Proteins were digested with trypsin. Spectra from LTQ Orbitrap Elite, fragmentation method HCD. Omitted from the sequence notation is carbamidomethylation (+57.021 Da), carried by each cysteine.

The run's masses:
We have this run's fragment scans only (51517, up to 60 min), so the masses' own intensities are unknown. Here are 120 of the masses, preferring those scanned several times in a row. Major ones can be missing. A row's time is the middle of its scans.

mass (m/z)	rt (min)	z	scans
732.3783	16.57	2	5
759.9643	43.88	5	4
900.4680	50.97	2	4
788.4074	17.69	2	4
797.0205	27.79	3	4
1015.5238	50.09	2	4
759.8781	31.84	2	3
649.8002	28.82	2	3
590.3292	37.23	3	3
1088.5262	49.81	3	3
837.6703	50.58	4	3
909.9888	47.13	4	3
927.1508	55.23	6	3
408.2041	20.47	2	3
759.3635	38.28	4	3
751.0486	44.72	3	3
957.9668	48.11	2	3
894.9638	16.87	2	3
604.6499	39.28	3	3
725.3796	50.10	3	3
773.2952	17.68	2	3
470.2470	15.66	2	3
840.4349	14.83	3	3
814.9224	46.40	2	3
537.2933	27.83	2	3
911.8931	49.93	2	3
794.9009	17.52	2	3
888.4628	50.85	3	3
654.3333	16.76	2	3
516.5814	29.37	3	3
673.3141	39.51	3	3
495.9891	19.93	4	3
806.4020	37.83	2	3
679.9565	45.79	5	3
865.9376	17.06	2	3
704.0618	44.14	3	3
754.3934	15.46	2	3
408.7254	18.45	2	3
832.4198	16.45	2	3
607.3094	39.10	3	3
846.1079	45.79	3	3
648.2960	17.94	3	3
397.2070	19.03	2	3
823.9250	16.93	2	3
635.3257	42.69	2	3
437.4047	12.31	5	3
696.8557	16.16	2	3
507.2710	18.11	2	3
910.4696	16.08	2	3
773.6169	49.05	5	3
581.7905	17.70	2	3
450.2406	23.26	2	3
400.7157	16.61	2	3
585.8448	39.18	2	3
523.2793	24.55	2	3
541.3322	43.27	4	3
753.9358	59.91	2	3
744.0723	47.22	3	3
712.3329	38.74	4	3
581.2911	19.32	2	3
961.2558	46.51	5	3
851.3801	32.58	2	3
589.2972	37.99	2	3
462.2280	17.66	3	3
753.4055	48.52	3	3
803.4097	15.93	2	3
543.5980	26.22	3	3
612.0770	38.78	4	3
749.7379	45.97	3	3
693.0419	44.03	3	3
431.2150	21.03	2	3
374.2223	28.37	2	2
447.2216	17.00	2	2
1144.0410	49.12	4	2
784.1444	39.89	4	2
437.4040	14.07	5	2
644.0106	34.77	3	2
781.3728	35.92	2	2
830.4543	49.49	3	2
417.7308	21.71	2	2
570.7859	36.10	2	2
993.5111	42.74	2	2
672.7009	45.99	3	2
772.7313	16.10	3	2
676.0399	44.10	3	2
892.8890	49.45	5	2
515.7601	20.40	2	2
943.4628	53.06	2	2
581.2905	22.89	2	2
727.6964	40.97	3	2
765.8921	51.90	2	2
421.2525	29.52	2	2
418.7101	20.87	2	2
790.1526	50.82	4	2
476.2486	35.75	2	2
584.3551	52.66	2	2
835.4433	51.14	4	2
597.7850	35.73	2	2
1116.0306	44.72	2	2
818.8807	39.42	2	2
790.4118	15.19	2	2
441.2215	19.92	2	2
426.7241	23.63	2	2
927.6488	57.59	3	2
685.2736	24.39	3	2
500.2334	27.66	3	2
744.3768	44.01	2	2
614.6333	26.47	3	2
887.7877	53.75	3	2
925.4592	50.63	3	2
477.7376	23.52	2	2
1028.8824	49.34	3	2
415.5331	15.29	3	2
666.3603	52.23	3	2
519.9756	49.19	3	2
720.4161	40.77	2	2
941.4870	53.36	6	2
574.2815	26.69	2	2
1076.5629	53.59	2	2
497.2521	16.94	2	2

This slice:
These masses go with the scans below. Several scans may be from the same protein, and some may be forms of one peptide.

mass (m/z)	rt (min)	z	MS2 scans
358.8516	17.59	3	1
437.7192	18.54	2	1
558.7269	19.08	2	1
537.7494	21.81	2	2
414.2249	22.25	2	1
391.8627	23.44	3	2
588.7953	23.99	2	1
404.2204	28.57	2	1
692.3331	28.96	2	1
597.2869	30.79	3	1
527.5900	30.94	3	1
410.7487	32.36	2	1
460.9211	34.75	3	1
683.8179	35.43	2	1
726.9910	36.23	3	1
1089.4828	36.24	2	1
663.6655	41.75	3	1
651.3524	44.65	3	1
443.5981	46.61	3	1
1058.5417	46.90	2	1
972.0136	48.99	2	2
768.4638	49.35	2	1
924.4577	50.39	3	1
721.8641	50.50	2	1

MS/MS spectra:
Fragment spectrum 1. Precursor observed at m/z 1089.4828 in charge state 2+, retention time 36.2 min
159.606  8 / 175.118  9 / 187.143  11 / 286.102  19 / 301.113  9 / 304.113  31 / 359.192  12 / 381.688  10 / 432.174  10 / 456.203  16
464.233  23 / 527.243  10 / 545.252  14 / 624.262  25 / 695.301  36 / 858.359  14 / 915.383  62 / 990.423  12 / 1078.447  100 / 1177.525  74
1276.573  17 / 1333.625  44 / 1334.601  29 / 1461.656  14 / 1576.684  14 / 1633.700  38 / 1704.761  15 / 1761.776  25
Potential peptides: {"SDTLGAGDQGVVYGYACSETK": "99%"}
Assignments: 286.102 -> b3-H2O, 301.113 -> internal GDQ, 304.113 -> b3, 359.192 -> y3-H2O, 456.203 -> b5-H2O, 464.233 -> y4, 527.243 -> b6-H2O, 545.252 -> b6, 624.262 -> y5, 695.301 -> y6, 858.359 -> y7, 915.383 -> y8, 1078.447 -> y9, 1177.525 -> y10, 1276.573 -> y11, 1333.625 -> y12, 1461.656 -> y13, 1576.684 -> y14, 1633.700 -> y15, 1704.761 -> y16, 1761.776 -> y17

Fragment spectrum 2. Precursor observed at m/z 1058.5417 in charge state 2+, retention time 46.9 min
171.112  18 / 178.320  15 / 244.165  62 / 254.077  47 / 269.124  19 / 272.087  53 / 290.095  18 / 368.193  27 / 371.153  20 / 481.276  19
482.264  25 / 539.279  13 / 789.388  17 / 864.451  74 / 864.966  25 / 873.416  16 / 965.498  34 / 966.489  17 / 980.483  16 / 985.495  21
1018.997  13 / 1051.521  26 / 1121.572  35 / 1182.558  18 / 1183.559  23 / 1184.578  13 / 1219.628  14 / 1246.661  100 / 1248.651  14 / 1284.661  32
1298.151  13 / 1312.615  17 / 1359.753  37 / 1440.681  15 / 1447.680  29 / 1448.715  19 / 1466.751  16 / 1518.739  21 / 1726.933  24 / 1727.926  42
Potential peptides: {"DSSVPN(+0.98)GVLPVTYDNVTIPK": "85%", "something else": "15%"}
Assignments: 244.165 -> y2, 272.087 -> b3-H2O, 290.095 -> b3, 371.153 -> b4-H2O, 864.451 -> y16(2+), 1246.661 -> y11, 1359.753 -> y12, 1727.926 -> y16

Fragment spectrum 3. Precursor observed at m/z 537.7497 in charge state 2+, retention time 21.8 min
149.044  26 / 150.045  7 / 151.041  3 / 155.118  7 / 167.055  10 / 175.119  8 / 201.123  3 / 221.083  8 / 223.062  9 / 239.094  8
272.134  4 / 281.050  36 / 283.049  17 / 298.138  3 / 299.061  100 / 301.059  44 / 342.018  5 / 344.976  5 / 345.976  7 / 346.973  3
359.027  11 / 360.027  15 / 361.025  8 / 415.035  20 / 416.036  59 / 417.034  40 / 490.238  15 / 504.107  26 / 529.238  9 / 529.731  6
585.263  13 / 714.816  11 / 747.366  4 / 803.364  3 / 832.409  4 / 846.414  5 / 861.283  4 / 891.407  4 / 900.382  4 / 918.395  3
Potential peptides: {"RDTPDWER": "90%"}
Assignments: 175.119 -> y1, 272.134 -> b2, 490.238 -> y3, 529.238 -> p-NH3(2+), 585.263 -> b5, 803.364 -> y6, 900.382 -> b7, 918.395 -> y7

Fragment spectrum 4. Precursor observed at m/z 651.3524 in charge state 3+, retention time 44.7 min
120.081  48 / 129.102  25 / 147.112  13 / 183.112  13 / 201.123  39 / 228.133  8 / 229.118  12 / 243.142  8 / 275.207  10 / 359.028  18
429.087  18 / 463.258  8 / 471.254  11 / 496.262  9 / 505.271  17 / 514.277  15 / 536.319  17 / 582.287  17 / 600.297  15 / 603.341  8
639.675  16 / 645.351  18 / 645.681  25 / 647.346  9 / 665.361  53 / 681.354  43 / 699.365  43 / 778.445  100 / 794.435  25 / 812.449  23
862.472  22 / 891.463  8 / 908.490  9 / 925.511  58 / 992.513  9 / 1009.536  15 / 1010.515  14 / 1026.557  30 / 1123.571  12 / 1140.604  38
Potential peptides: {"EVNKEVINTFLENFKK": "99%"}
Assignments: 120.081 -> imm. F, 129.102 -> y1-H2O, 147.112 -> y1, 201.123 -> a2, 228.133 -> internal IN, 229.118 -> b2, 275.207 -> y2, 463.258 -> y7(2+), 471.254 -> b4, 505.271 -> b9-H2O(2+), 514.277 -> b9(2+), 536.319 -> y4, 582.287 -> b5-H2O, 600.297 -> b5, 645.351 -> p-H2O(3+), 645.681 -> p-NH3(3+), 647.346 -> y5-H2O, 665.361 -> y5, 681.354 -> b6-H2O, 699.365 -> b6, 778.445 -> y6, 794.435 -> b7-H2O, 812.449 -> b7, 862.472 -> y14(2+), 908.490 -> b8-H2O, 925.511 -> y7, 1009.536 -> b9-H2O, 1010.515 -> b9-NH3, 1026.557 -> y8, 1123.571 -> y9-NH3, 1140.604 -> y9

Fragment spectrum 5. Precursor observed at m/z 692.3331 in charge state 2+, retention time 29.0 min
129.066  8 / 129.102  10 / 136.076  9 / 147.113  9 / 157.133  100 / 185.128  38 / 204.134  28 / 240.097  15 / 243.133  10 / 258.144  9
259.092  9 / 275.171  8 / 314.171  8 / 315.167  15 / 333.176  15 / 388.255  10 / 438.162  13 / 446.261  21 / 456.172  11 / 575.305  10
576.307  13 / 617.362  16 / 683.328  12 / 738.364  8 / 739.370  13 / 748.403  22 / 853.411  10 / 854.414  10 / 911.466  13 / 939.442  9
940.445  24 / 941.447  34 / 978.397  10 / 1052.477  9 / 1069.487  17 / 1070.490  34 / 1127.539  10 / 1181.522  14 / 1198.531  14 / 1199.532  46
Potential peptides: {"QQDTYMTQLQK": "99%"}
Assignments: 129.102 -> y1-H2O, 136.076 -> imm. Y, 147.113 -> y1, 240.097 -> b2-NH3, 258.144 -> y2-NH3, 275.171 -> y2, 388.255 -> y3, 456.172 -> b4-NH3, 617.362 -> y5, 683.328 -> p-H2O(2+), 748.403 -> y6, 911.466 -> y7, 978.397 -> b8-H2O, 1127.539 -> y9
Probably co-isolated: ALEESNYELEGK/2 at m/z 691.33, with 185.128 -> b2, 204.134 -> y2, 314.171 -> b3, 333.176 -> y3, 446.261 -> y4, 575.305 -> y5, 738.364 -> y6, 939.442 -> y8

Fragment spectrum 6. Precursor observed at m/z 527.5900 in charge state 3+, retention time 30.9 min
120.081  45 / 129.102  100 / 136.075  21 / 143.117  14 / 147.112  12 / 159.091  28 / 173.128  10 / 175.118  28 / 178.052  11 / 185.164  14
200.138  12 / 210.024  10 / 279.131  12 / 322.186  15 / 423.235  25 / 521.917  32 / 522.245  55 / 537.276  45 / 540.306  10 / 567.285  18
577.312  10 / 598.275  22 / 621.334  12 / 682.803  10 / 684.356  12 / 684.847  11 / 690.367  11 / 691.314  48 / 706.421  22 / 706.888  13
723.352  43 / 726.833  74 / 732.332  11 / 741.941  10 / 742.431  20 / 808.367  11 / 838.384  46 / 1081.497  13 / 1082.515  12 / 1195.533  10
Potential peptides: {"KAWNDKDWNTFR": "99%"}
Assignments: 120.081 -> imm. F, 159.091 -> imm. W, 175.118 -> y1, 200.138 -> b2, 322.186 -> y2, 423.235 -> y3, 521.917 -> p-NH3(3+), 537.276 -> y4, 598.275 -> y9(2+), 682.803 -> y10-NH3(2+), 691.314 -> y10(2+), 723.352 -> y5, 726.833 -> y11(2+), 838.384 -> y6, 1081.497 -> y8, 1195.533 -> y9

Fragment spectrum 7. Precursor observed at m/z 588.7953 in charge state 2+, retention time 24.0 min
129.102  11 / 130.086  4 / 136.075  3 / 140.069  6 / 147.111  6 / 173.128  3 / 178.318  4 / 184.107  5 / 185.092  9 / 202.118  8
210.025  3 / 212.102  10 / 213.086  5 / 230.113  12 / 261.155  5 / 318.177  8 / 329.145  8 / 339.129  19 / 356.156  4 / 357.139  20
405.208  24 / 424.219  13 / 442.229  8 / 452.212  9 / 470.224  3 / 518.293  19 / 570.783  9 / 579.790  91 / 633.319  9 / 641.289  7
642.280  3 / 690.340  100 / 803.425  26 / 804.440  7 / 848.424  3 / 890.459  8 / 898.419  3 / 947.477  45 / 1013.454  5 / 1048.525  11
Potential peptides: {"QTGSIGDISGNK": "98%"}
Assignments: 129.102 -> y1-H2O, 130.086 -> y1-NH3, 147.111 -> y1, 202.118 -> a2, 212.102 -> b2-H2O, 213.086 -> b2-NH3, 230.113 -> b2, 261.155 -> y2, 318.177 -> y3, 356.156 -> b4-H2O, 357.139 -> b4-NH3, 405.208 -> y4, 470.224 -> b5-NH3, 518.293 -> y5, 579.790 -> p-H2O(2+), 633.319 -> y6, 641.289 -> b7-H2O, 690.340 -> y7, 803.425 -> y8, 890.459 -> y9, 898.419 -> b10-H2O, 947.477 -> y10, 1013.454 -> b11-NH3, 1048.525 -> y11

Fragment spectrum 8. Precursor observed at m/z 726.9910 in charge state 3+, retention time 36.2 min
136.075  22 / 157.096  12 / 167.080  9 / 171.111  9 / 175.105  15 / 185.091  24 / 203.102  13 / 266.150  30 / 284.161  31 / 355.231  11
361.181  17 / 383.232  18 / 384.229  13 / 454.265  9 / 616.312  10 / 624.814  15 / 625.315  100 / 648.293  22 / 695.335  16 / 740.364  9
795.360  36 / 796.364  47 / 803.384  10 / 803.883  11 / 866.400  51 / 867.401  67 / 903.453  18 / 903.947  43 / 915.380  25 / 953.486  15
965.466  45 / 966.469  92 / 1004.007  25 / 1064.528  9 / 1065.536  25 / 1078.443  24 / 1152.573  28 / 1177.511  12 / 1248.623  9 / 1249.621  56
Potential peptides: {"SDTLGAGDQGVVYGYACSETK as its M+1 isotope": "60%", "something else": "40%"}
Assignments: 136.075 -> imm. Y, 915.380 -> y8, 1078.443 -> y9, 1177.511 -> y10

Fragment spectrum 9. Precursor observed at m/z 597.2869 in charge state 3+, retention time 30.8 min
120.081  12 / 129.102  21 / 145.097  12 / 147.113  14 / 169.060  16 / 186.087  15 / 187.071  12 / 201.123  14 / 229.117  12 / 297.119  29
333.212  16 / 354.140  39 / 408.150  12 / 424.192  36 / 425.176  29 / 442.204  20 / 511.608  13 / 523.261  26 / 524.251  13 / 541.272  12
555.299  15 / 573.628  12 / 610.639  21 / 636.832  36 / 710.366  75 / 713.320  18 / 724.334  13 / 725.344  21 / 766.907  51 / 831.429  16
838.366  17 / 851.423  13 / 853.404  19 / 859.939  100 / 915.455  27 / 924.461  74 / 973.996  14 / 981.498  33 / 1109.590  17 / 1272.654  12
Potential peptides: {"TAAVTYGYIHPDDNPR": "60%", "something else": "40%"}
Assignments: 145.097 -> a2, 713.320 -> y6, 724.334 -> y12(2+)

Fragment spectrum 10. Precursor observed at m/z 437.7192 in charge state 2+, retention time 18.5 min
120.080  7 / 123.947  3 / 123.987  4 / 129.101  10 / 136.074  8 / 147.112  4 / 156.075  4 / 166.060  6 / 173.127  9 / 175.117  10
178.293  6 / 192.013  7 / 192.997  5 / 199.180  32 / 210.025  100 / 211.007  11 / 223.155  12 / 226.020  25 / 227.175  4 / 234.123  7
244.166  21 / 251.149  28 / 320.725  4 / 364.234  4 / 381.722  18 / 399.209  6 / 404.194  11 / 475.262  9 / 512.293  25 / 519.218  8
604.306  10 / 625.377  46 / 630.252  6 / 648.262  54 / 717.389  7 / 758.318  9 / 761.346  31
Potential peptides: {"IIEDCPK": "99%"}
Assignments: 129.101 -> y1-H2O, 147.112 -> y1, 199.180 -> a2, 227.175 -> b2, 244.166 -> y2, 404.194 -> y3, 519.218 -> y4, 630.252 -> y5-H2O, 648.262 -> y5, 761.346 -> y6

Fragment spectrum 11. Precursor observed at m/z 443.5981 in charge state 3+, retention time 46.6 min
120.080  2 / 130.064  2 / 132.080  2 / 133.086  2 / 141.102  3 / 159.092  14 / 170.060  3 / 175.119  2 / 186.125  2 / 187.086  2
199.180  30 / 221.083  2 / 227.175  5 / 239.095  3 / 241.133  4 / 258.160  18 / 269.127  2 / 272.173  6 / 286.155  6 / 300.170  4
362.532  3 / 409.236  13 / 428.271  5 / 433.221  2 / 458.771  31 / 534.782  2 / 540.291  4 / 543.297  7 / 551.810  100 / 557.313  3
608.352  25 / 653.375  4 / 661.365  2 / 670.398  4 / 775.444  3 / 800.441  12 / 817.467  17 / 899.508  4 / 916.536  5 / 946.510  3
Potential peptides: {"LLWVFIERPR": "99%"}
Assignments: 120.080 -> imm. F, 159.092 -> imm. W, 175.119 -> y1, 199.180 -> a2, 227.175 -> b2, 258.160 -> internal WV-CO, 272.173 -> y2, 286.155 -> internal WV, 300.170 -> internal LW, 409.236 -> y6(2+), 428.271 -> y3, 433.221 -> internal WVF, 458.771 -> y7(2+), 540.291 -> y4-NH3, 543.297 -> y8-NH3(2+), 551.810 -> y8(2+), 557.313 -> y4, 608.352 -> y9(2+), 653.375 -> y5-NH3, 670.398 -> y5, 800.441 -> y6-NH3, 817.467 -> y6, 899.508 -> y7-NH3, 916.536 -> y7

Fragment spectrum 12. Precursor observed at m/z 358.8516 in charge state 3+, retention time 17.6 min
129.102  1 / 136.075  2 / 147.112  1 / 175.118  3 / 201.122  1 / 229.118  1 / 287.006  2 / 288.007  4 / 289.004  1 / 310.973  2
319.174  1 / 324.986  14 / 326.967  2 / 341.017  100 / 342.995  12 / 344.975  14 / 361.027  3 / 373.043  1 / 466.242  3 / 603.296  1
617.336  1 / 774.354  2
Potential peptides: {"LSVGNHFGSR as its M+1 isotope": "90%"}
Assignments: 175.118 -> y1, 201.122 -> b2, 319.174 -> y3, 466.242 -> y4, 603.296 -> y5, 774.354 -> y7

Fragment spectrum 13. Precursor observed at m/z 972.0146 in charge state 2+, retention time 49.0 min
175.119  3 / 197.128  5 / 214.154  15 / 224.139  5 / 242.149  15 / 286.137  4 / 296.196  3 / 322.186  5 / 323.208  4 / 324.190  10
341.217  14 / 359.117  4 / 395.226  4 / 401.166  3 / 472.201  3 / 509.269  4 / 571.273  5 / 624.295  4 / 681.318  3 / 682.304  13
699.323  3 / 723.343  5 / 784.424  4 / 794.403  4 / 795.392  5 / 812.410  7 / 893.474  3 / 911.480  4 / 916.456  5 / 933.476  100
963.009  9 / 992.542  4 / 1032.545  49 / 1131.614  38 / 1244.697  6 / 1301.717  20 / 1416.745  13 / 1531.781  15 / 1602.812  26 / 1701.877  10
Potential peptides: {"QLVADDGLVVPLSNAEFR": "99%"}
Assignments: 175.119 -> y1, 197.128 -> internal VP, 214.154 -> a2, 224.139 -> b2-H2O, 242.149 -> b2, 286.137 -> internal VAD, 296.196 -> internal VVP, 322.186 -> y2, 323.208 -> b3-H2O, 324.190 -> b3-NH3, 341.217 -> b3, 359.117 -> internal ADDG, 395.226 -> b4-NH3, 401.166 -> internal VADD, 509.269 -> b5-H2O, 624.295 -> b6-H2O, 681.318 -> b7-H2O, 682.304 -> b7-NH3, 699.323 -> b7, 723.343 -> y6, 794.403 -> b8-H2O, 795.392 -> b8-NH3, 812.410 -> b8, 893.474 -> b9-H2O, 911.480 -> b9, 916.456 -> y8-NH3, 933.476 -> y8, 963.009 -> p-H2O(2+), 992.542 -> b10-H2O, 1032.545 -> y9, 1131.614 -> y10, 1244.697 -> y11, 1301.717 -> y12, 1416.745 -> y13, 1531.781 -> y14, 1602.812 -> y15, 1701.877 -> y16

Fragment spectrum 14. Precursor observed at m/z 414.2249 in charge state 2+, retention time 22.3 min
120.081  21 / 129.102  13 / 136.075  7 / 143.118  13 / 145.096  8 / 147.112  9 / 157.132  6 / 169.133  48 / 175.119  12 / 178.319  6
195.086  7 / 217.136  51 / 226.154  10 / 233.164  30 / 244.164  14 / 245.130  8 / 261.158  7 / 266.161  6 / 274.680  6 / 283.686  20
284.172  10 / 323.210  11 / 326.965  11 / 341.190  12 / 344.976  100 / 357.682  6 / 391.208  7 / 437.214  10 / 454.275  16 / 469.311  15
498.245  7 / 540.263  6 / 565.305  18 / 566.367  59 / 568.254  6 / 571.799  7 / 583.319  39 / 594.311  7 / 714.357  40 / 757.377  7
Potential peptides: {"MLELGHK": "80%", "LMELGHK": "15%"}
Two adjacent residues could be the other way round.
Assignments (first sequence): 129.102 -> y1-H2O, 147.112 -> y1, 217.136 -> a2, 245.130 -> b2, 266.161 -> y2-H2O, 284.172 -> y2, 341.190 -> y3, 437.214 -> internal ELGH, 454.275 -> y4, 565.305 -> y5-H2O, 583.319 -> y5

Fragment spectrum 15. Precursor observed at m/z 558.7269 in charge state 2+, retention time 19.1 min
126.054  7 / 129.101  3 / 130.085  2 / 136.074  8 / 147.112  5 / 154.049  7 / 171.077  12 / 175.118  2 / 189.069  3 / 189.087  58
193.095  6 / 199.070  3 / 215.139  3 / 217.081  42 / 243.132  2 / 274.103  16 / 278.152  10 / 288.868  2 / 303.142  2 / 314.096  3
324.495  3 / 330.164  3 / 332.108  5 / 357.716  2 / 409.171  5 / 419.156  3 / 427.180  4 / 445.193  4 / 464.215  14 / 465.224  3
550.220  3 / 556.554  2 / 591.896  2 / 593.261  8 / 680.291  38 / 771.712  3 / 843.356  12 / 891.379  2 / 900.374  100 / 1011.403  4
Potential peptides: {"SEGYSEGEMK": "99%"}
Assignments: 129.101 -> y1-H2O, 130.085 -> y1-NH3, 136.074 -> imm. Y, 147.112 -> y1, 189.087 -> a2, 199.070 -> b2-H2O, 217.081 -> b2, 274.103 -> b3, 278.152 -> y2, 419.156 -> b4-H2O, 464.215 -> y4, 593.261 -> y5, 680.291 -> y6, 843.356 -> y7, 900.374 -> y8, 1011.403 -> y9-H2O

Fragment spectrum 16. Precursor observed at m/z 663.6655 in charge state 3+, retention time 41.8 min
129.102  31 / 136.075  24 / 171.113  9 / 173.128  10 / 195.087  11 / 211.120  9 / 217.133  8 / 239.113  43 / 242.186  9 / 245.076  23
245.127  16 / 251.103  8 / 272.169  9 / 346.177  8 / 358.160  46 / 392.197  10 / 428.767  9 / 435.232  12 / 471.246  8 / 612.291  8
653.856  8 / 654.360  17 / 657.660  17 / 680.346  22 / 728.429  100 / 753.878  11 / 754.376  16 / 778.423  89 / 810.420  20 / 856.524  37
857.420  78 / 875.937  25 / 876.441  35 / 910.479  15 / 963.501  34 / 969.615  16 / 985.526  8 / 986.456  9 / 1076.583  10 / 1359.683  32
Potential peptides: {"HTPFFPNYKPQFYFR": "90%"}
Assignments: 136.075 -> imm. Y, 211.120 -> a2, 239.113 -> b2, 346.177 -> internal TPF, 392.197 -> internal PFF, 612.291 -> b5-H2O, 657.660 -> p-H2O(3+), 680.346 -> y10(2+), 753.878 -> y11(2+), 754.376 -> y11(2+) isotope, 857.420 -> y6, 875.937 -> y13(2+), 876.441 -> y13(2+) isotope, 985.526 -> y7, 986.456 -> b8-H2O, 1359.683 -> y10

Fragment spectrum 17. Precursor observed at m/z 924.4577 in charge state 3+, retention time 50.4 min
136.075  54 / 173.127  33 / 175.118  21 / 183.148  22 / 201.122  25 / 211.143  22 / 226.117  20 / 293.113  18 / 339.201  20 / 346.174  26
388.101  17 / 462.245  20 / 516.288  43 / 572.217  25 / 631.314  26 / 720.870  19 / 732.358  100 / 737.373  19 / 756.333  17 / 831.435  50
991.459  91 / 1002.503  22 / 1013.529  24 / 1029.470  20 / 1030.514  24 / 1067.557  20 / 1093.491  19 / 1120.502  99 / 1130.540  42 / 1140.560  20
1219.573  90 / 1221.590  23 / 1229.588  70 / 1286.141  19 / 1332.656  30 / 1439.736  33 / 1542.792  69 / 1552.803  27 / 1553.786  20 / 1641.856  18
Potential peptides: {"VTYEGFAPHQVPLIVECVTDNINR": "90%"}
Assignments: 136.075 -> imm. Y, 173.127 -> a2, 175.118 -> y1, 183.148 -> internal PL-CO, 201.122 -> b2, 211.143 -> internal PL, 293.113 -> internal YE, 346.174 -> b3-H2O, 462.245 -> internal PHQV, 516.288 -> y4, 631.314 -> y5, 732.358 -> y6, 831.435 -> y7, 991.459 -> y8, 1002.503 -> y17(2+), 1120.502 -> y9, 1130.540 -> b10, 1219.573 -> y10, 1229.588 -> b11, 1286.141 -> y22(2+), 1332.656 -> y11, 1439.736 -> b13, 1542.792 -> y13, 1552.803 -> b14, 1641.856 -> y14

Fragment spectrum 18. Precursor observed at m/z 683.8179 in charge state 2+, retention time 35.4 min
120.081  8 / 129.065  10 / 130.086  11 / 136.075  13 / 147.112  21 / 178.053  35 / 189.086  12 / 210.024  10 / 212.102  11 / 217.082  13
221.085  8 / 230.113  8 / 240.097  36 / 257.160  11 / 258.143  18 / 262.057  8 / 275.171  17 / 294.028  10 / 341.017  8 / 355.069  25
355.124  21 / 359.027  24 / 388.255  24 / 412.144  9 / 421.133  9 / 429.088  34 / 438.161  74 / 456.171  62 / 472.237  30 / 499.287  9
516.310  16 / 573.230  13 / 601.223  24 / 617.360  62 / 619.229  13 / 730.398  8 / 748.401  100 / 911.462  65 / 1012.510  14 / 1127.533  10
Against scan 5, this peptide measures about 17.03 Da lighter. The peaks in common include that scan's y1, y2, y3, y5, y6, y7 and y9.
Potential peptides: {"(-17.03)-QQDTYMTQLQK": "99%"}
Assignments: 130.086 -> y1-NH3, 136.075 -> imm. Y, 147.112 -> y1, 189.086 -> internal DT-CO, 212.102 -> a2, 217.082 -> internal DT, 230.113 -> internal TQ, 240.097 -> b2, 257.160 -> y2-H2O, 258.143 -> y2-NH3, 275.171 -> y2, 355.124 -> b3, 388.255 -> y3, 438.161 -> b4-H2O, 456.171 -> b4, 499.287 -> y4-NH3, 516.310 -> y4, 601.223 -> b5-H2O, 617.360 -> y5, 619.229 -> b5, 748.401 -> y6, 911.462 -> y7, 1012.510 -> y8, 1127.533 -> y9

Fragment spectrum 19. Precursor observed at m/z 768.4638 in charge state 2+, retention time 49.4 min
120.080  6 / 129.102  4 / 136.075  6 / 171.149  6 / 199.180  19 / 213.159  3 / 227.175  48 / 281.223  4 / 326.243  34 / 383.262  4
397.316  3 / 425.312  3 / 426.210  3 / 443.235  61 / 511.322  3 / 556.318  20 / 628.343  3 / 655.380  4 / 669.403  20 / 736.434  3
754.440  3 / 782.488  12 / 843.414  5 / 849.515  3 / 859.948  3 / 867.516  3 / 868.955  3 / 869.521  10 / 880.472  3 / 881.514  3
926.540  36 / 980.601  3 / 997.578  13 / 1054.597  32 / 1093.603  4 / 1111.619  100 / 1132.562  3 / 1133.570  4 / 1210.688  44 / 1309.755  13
Potential peptides: {"LLVVGGAGSLLLPGGGR": "99%"}
Assignments: 199.180 -> a2, 213.159 -> internal LV, 227.175 -> b2, 326.243 -> b3, 397.316 -> a4, 425.312 -> b4, 426.210 -> y5-NH3, 443.235 -> y5, 556.318 -> y6, 655.380 -> y15(2+), 669.403 -> y7, 736.434 -> b9-H2O, 754.440 -> b9, 782.488 -> y8, 849.515 -> b10-H2O, 869.521 -> y9, 926.540 -> y10, 980.601 -> b11, 997.578 -> y11, 1054.597 -> y12, 1093.603 -> y13-H2O, 1111.619 -> y13, 1210.688 -> y14, 1309.755 -> y15

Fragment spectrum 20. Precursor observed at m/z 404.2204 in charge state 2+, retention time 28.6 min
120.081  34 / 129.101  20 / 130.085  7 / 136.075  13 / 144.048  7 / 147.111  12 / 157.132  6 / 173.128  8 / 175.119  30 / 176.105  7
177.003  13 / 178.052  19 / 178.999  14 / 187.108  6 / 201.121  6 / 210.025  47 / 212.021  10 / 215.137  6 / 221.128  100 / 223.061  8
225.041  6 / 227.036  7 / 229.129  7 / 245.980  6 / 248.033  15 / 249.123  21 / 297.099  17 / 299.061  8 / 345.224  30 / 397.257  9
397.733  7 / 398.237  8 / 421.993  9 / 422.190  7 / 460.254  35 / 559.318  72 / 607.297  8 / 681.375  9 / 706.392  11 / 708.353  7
Potential peptides: {"TFVDVAR": "98%"}
Assignments: 120.081 -> imm. F, 175.119 -> y1, 221.128 -> a2, 229.129 -> y2-NH3, 249.123 -> b2, 345.224 -> y3, 460.254 -> y4, 559.318 -> y5, 706.392 -> y6

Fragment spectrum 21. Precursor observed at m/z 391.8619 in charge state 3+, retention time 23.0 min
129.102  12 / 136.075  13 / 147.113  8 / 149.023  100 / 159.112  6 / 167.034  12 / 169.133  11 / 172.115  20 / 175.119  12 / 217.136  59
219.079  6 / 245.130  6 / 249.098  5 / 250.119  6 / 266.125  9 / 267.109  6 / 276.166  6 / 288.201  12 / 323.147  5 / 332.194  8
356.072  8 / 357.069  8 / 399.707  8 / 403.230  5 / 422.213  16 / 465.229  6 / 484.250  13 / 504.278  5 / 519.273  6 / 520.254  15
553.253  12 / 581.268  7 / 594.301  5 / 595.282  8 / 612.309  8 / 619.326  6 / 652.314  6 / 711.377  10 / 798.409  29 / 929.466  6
Potential peptides: {"MIMSVQHEAK": "99%"}
Assignments: 129.102 -> y1-H2O, 147.113 -> y1, 217.136 -> a2, 245.130 -> b2, 399.707 -> y7(2+), 465.229 -> y8(2+), 484.250 -> y4, 594.301 -> y5-H2O, 595.282 -> y5-NH3, 612.309 -> y5, 711.377 -> y6, 798.409 -> y7

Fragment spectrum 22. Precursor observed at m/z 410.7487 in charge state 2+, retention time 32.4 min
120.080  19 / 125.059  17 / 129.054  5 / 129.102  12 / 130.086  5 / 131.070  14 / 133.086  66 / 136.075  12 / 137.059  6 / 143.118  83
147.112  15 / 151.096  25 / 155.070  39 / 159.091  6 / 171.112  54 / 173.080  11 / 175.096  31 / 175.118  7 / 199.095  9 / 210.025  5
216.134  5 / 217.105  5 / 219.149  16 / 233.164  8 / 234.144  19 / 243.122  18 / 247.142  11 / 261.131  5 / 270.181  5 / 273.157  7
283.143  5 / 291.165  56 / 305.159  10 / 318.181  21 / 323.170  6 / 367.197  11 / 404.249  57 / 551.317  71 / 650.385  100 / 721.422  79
Potential peptides: {"VAVFLGSK": "99%"}
Assignments: 120.080 -> imm. F, 129.102 -> y1-H2O, 130.086 -> y1-NH3, 143.118 -> a2, 147.112 -> y1, 171.112 -> b2, 216.134 -> y2-H2O, 219.149 -> internal VF-CO, 234.144 -> y2, 247.142 -> internal VF, 270.181 -> b3, 273.157 -> y3-H2O, 291.165 -> y3, 318.181 -> internal AVF, 404.249 -> y4, 551.317 -> y5, 650.385 -> y6, 721.422 -> y7

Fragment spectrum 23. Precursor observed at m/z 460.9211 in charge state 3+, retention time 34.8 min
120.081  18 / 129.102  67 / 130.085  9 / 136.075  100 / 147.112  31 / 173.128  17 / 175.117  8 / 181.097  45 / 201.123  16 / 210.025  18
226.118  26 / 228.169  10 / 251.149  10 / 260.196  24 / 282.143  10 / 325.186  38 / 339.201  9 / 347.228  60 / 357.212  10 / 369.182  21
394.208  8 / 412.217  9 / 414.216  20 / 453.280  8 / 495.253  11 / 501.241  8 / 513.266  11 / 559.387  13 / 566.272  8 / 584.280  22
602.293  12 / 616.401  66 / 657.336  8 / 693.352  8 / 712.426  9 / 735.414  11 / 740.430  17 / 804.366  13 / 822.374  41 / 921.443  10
Potential peptides: {"YLHSTYGVISLK": "99%"}
Assignments: 129.102 -> y1-H2O, 130.085 -> y1-NH3, 136.075 -> imm. Y, 147.112 -> y1, 173.128 -> internal IS-CO, 201.123 -> internal IS, 251.149 -> internal LH, 260.196 -> y2, 347.228 -> y3, 357.212 -> internal GVIS, 414.216 -> b3, 501.241 -> b4, 584.280 -> b5-H2O, 602.293 -> b5, 616.401 -> y6, 804.366 -> b7-H2O, 822.374 -> b7, 921.443 -> b8

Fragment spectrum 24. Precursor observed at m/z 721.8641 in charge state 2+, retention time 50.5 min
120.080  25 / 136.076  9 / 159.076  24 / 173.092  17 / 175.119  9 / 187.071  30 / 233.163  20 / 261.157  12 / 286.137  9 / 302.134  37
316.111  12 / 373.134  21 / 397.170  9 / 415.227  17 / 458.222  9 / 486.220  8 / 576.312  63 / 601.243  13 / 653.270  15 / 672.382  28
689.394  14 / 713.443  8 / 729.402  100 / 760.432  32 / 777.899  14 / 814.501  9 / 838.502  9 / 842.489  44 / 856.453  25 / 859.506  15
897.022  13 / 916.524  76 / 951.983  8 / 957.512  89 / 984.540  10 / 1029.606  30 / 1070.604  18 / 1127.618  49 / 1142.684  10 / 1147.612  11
Potential peptides: {"DAEGLDIGPWTLR": "99%"}
Assignments: 159.076 -> a2, 175.119 -> y1, 187.071 -> b2, 286.137 -> internal GLD, 316.111 -> b3, 373.134 -> b4, 458.222 -> a5, 486.220 -> b5, 601.243 -> b6, 672.382 -> y5, 729.402 -> y6, 842.489 -> y7, 957.512 -> y8, 1070.604 -> y9, 1127.618 -> y10

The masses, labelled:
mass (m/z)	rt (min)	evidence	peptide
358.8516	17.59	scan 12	LSVGNHFGSR as its M+1 isotope
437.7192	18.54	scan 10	IIEDCPK
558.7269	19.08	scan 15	SEGYSEGEMK
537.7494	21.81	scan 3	RDTPDWER
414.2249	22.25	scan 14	MLELGHK (uncertain)
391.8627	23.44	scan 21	MIMSVQHEAK
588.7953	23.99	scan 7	QTGSIGDISGNK
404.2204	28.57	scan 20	TFVDVAR
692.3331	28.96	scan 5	QQDTYMTQLQK
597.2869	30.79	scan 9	TAAVTYGYIHPDDNPR (uncertain)
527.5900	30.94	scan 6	KAWNDKDWNTFR
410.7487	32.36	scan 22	VAVFLGSK
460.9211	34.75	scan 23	YLHSTYGVISLK
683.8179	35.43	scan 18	(-17.03)-QQDTYMTQLQK
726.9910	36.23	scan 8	SDTLGAGDQGVVYGYACSETK as its M+1 isotope (uncertain)
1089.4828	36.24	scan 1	SDTLGAGDQGVVYGYACSETK
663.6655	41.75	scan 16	HTPFFPNYKPQFYFR
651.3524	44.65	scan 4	EVNKEVINTFLENFKK
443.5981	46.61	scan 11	LLWVFIERPR
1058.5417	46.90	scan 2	DSSVPN(+0.98)GVLPVTYDNVTIPK
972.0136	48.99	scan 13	QLVADDGLVVPLSNAEFR
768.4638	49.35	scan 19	LLVVGGAGSLLLPGGGR
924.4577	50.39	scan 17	VTYEGFAPHQVPLIVECVTDNINR
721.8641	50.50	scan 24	DAEGLDIGPWTLR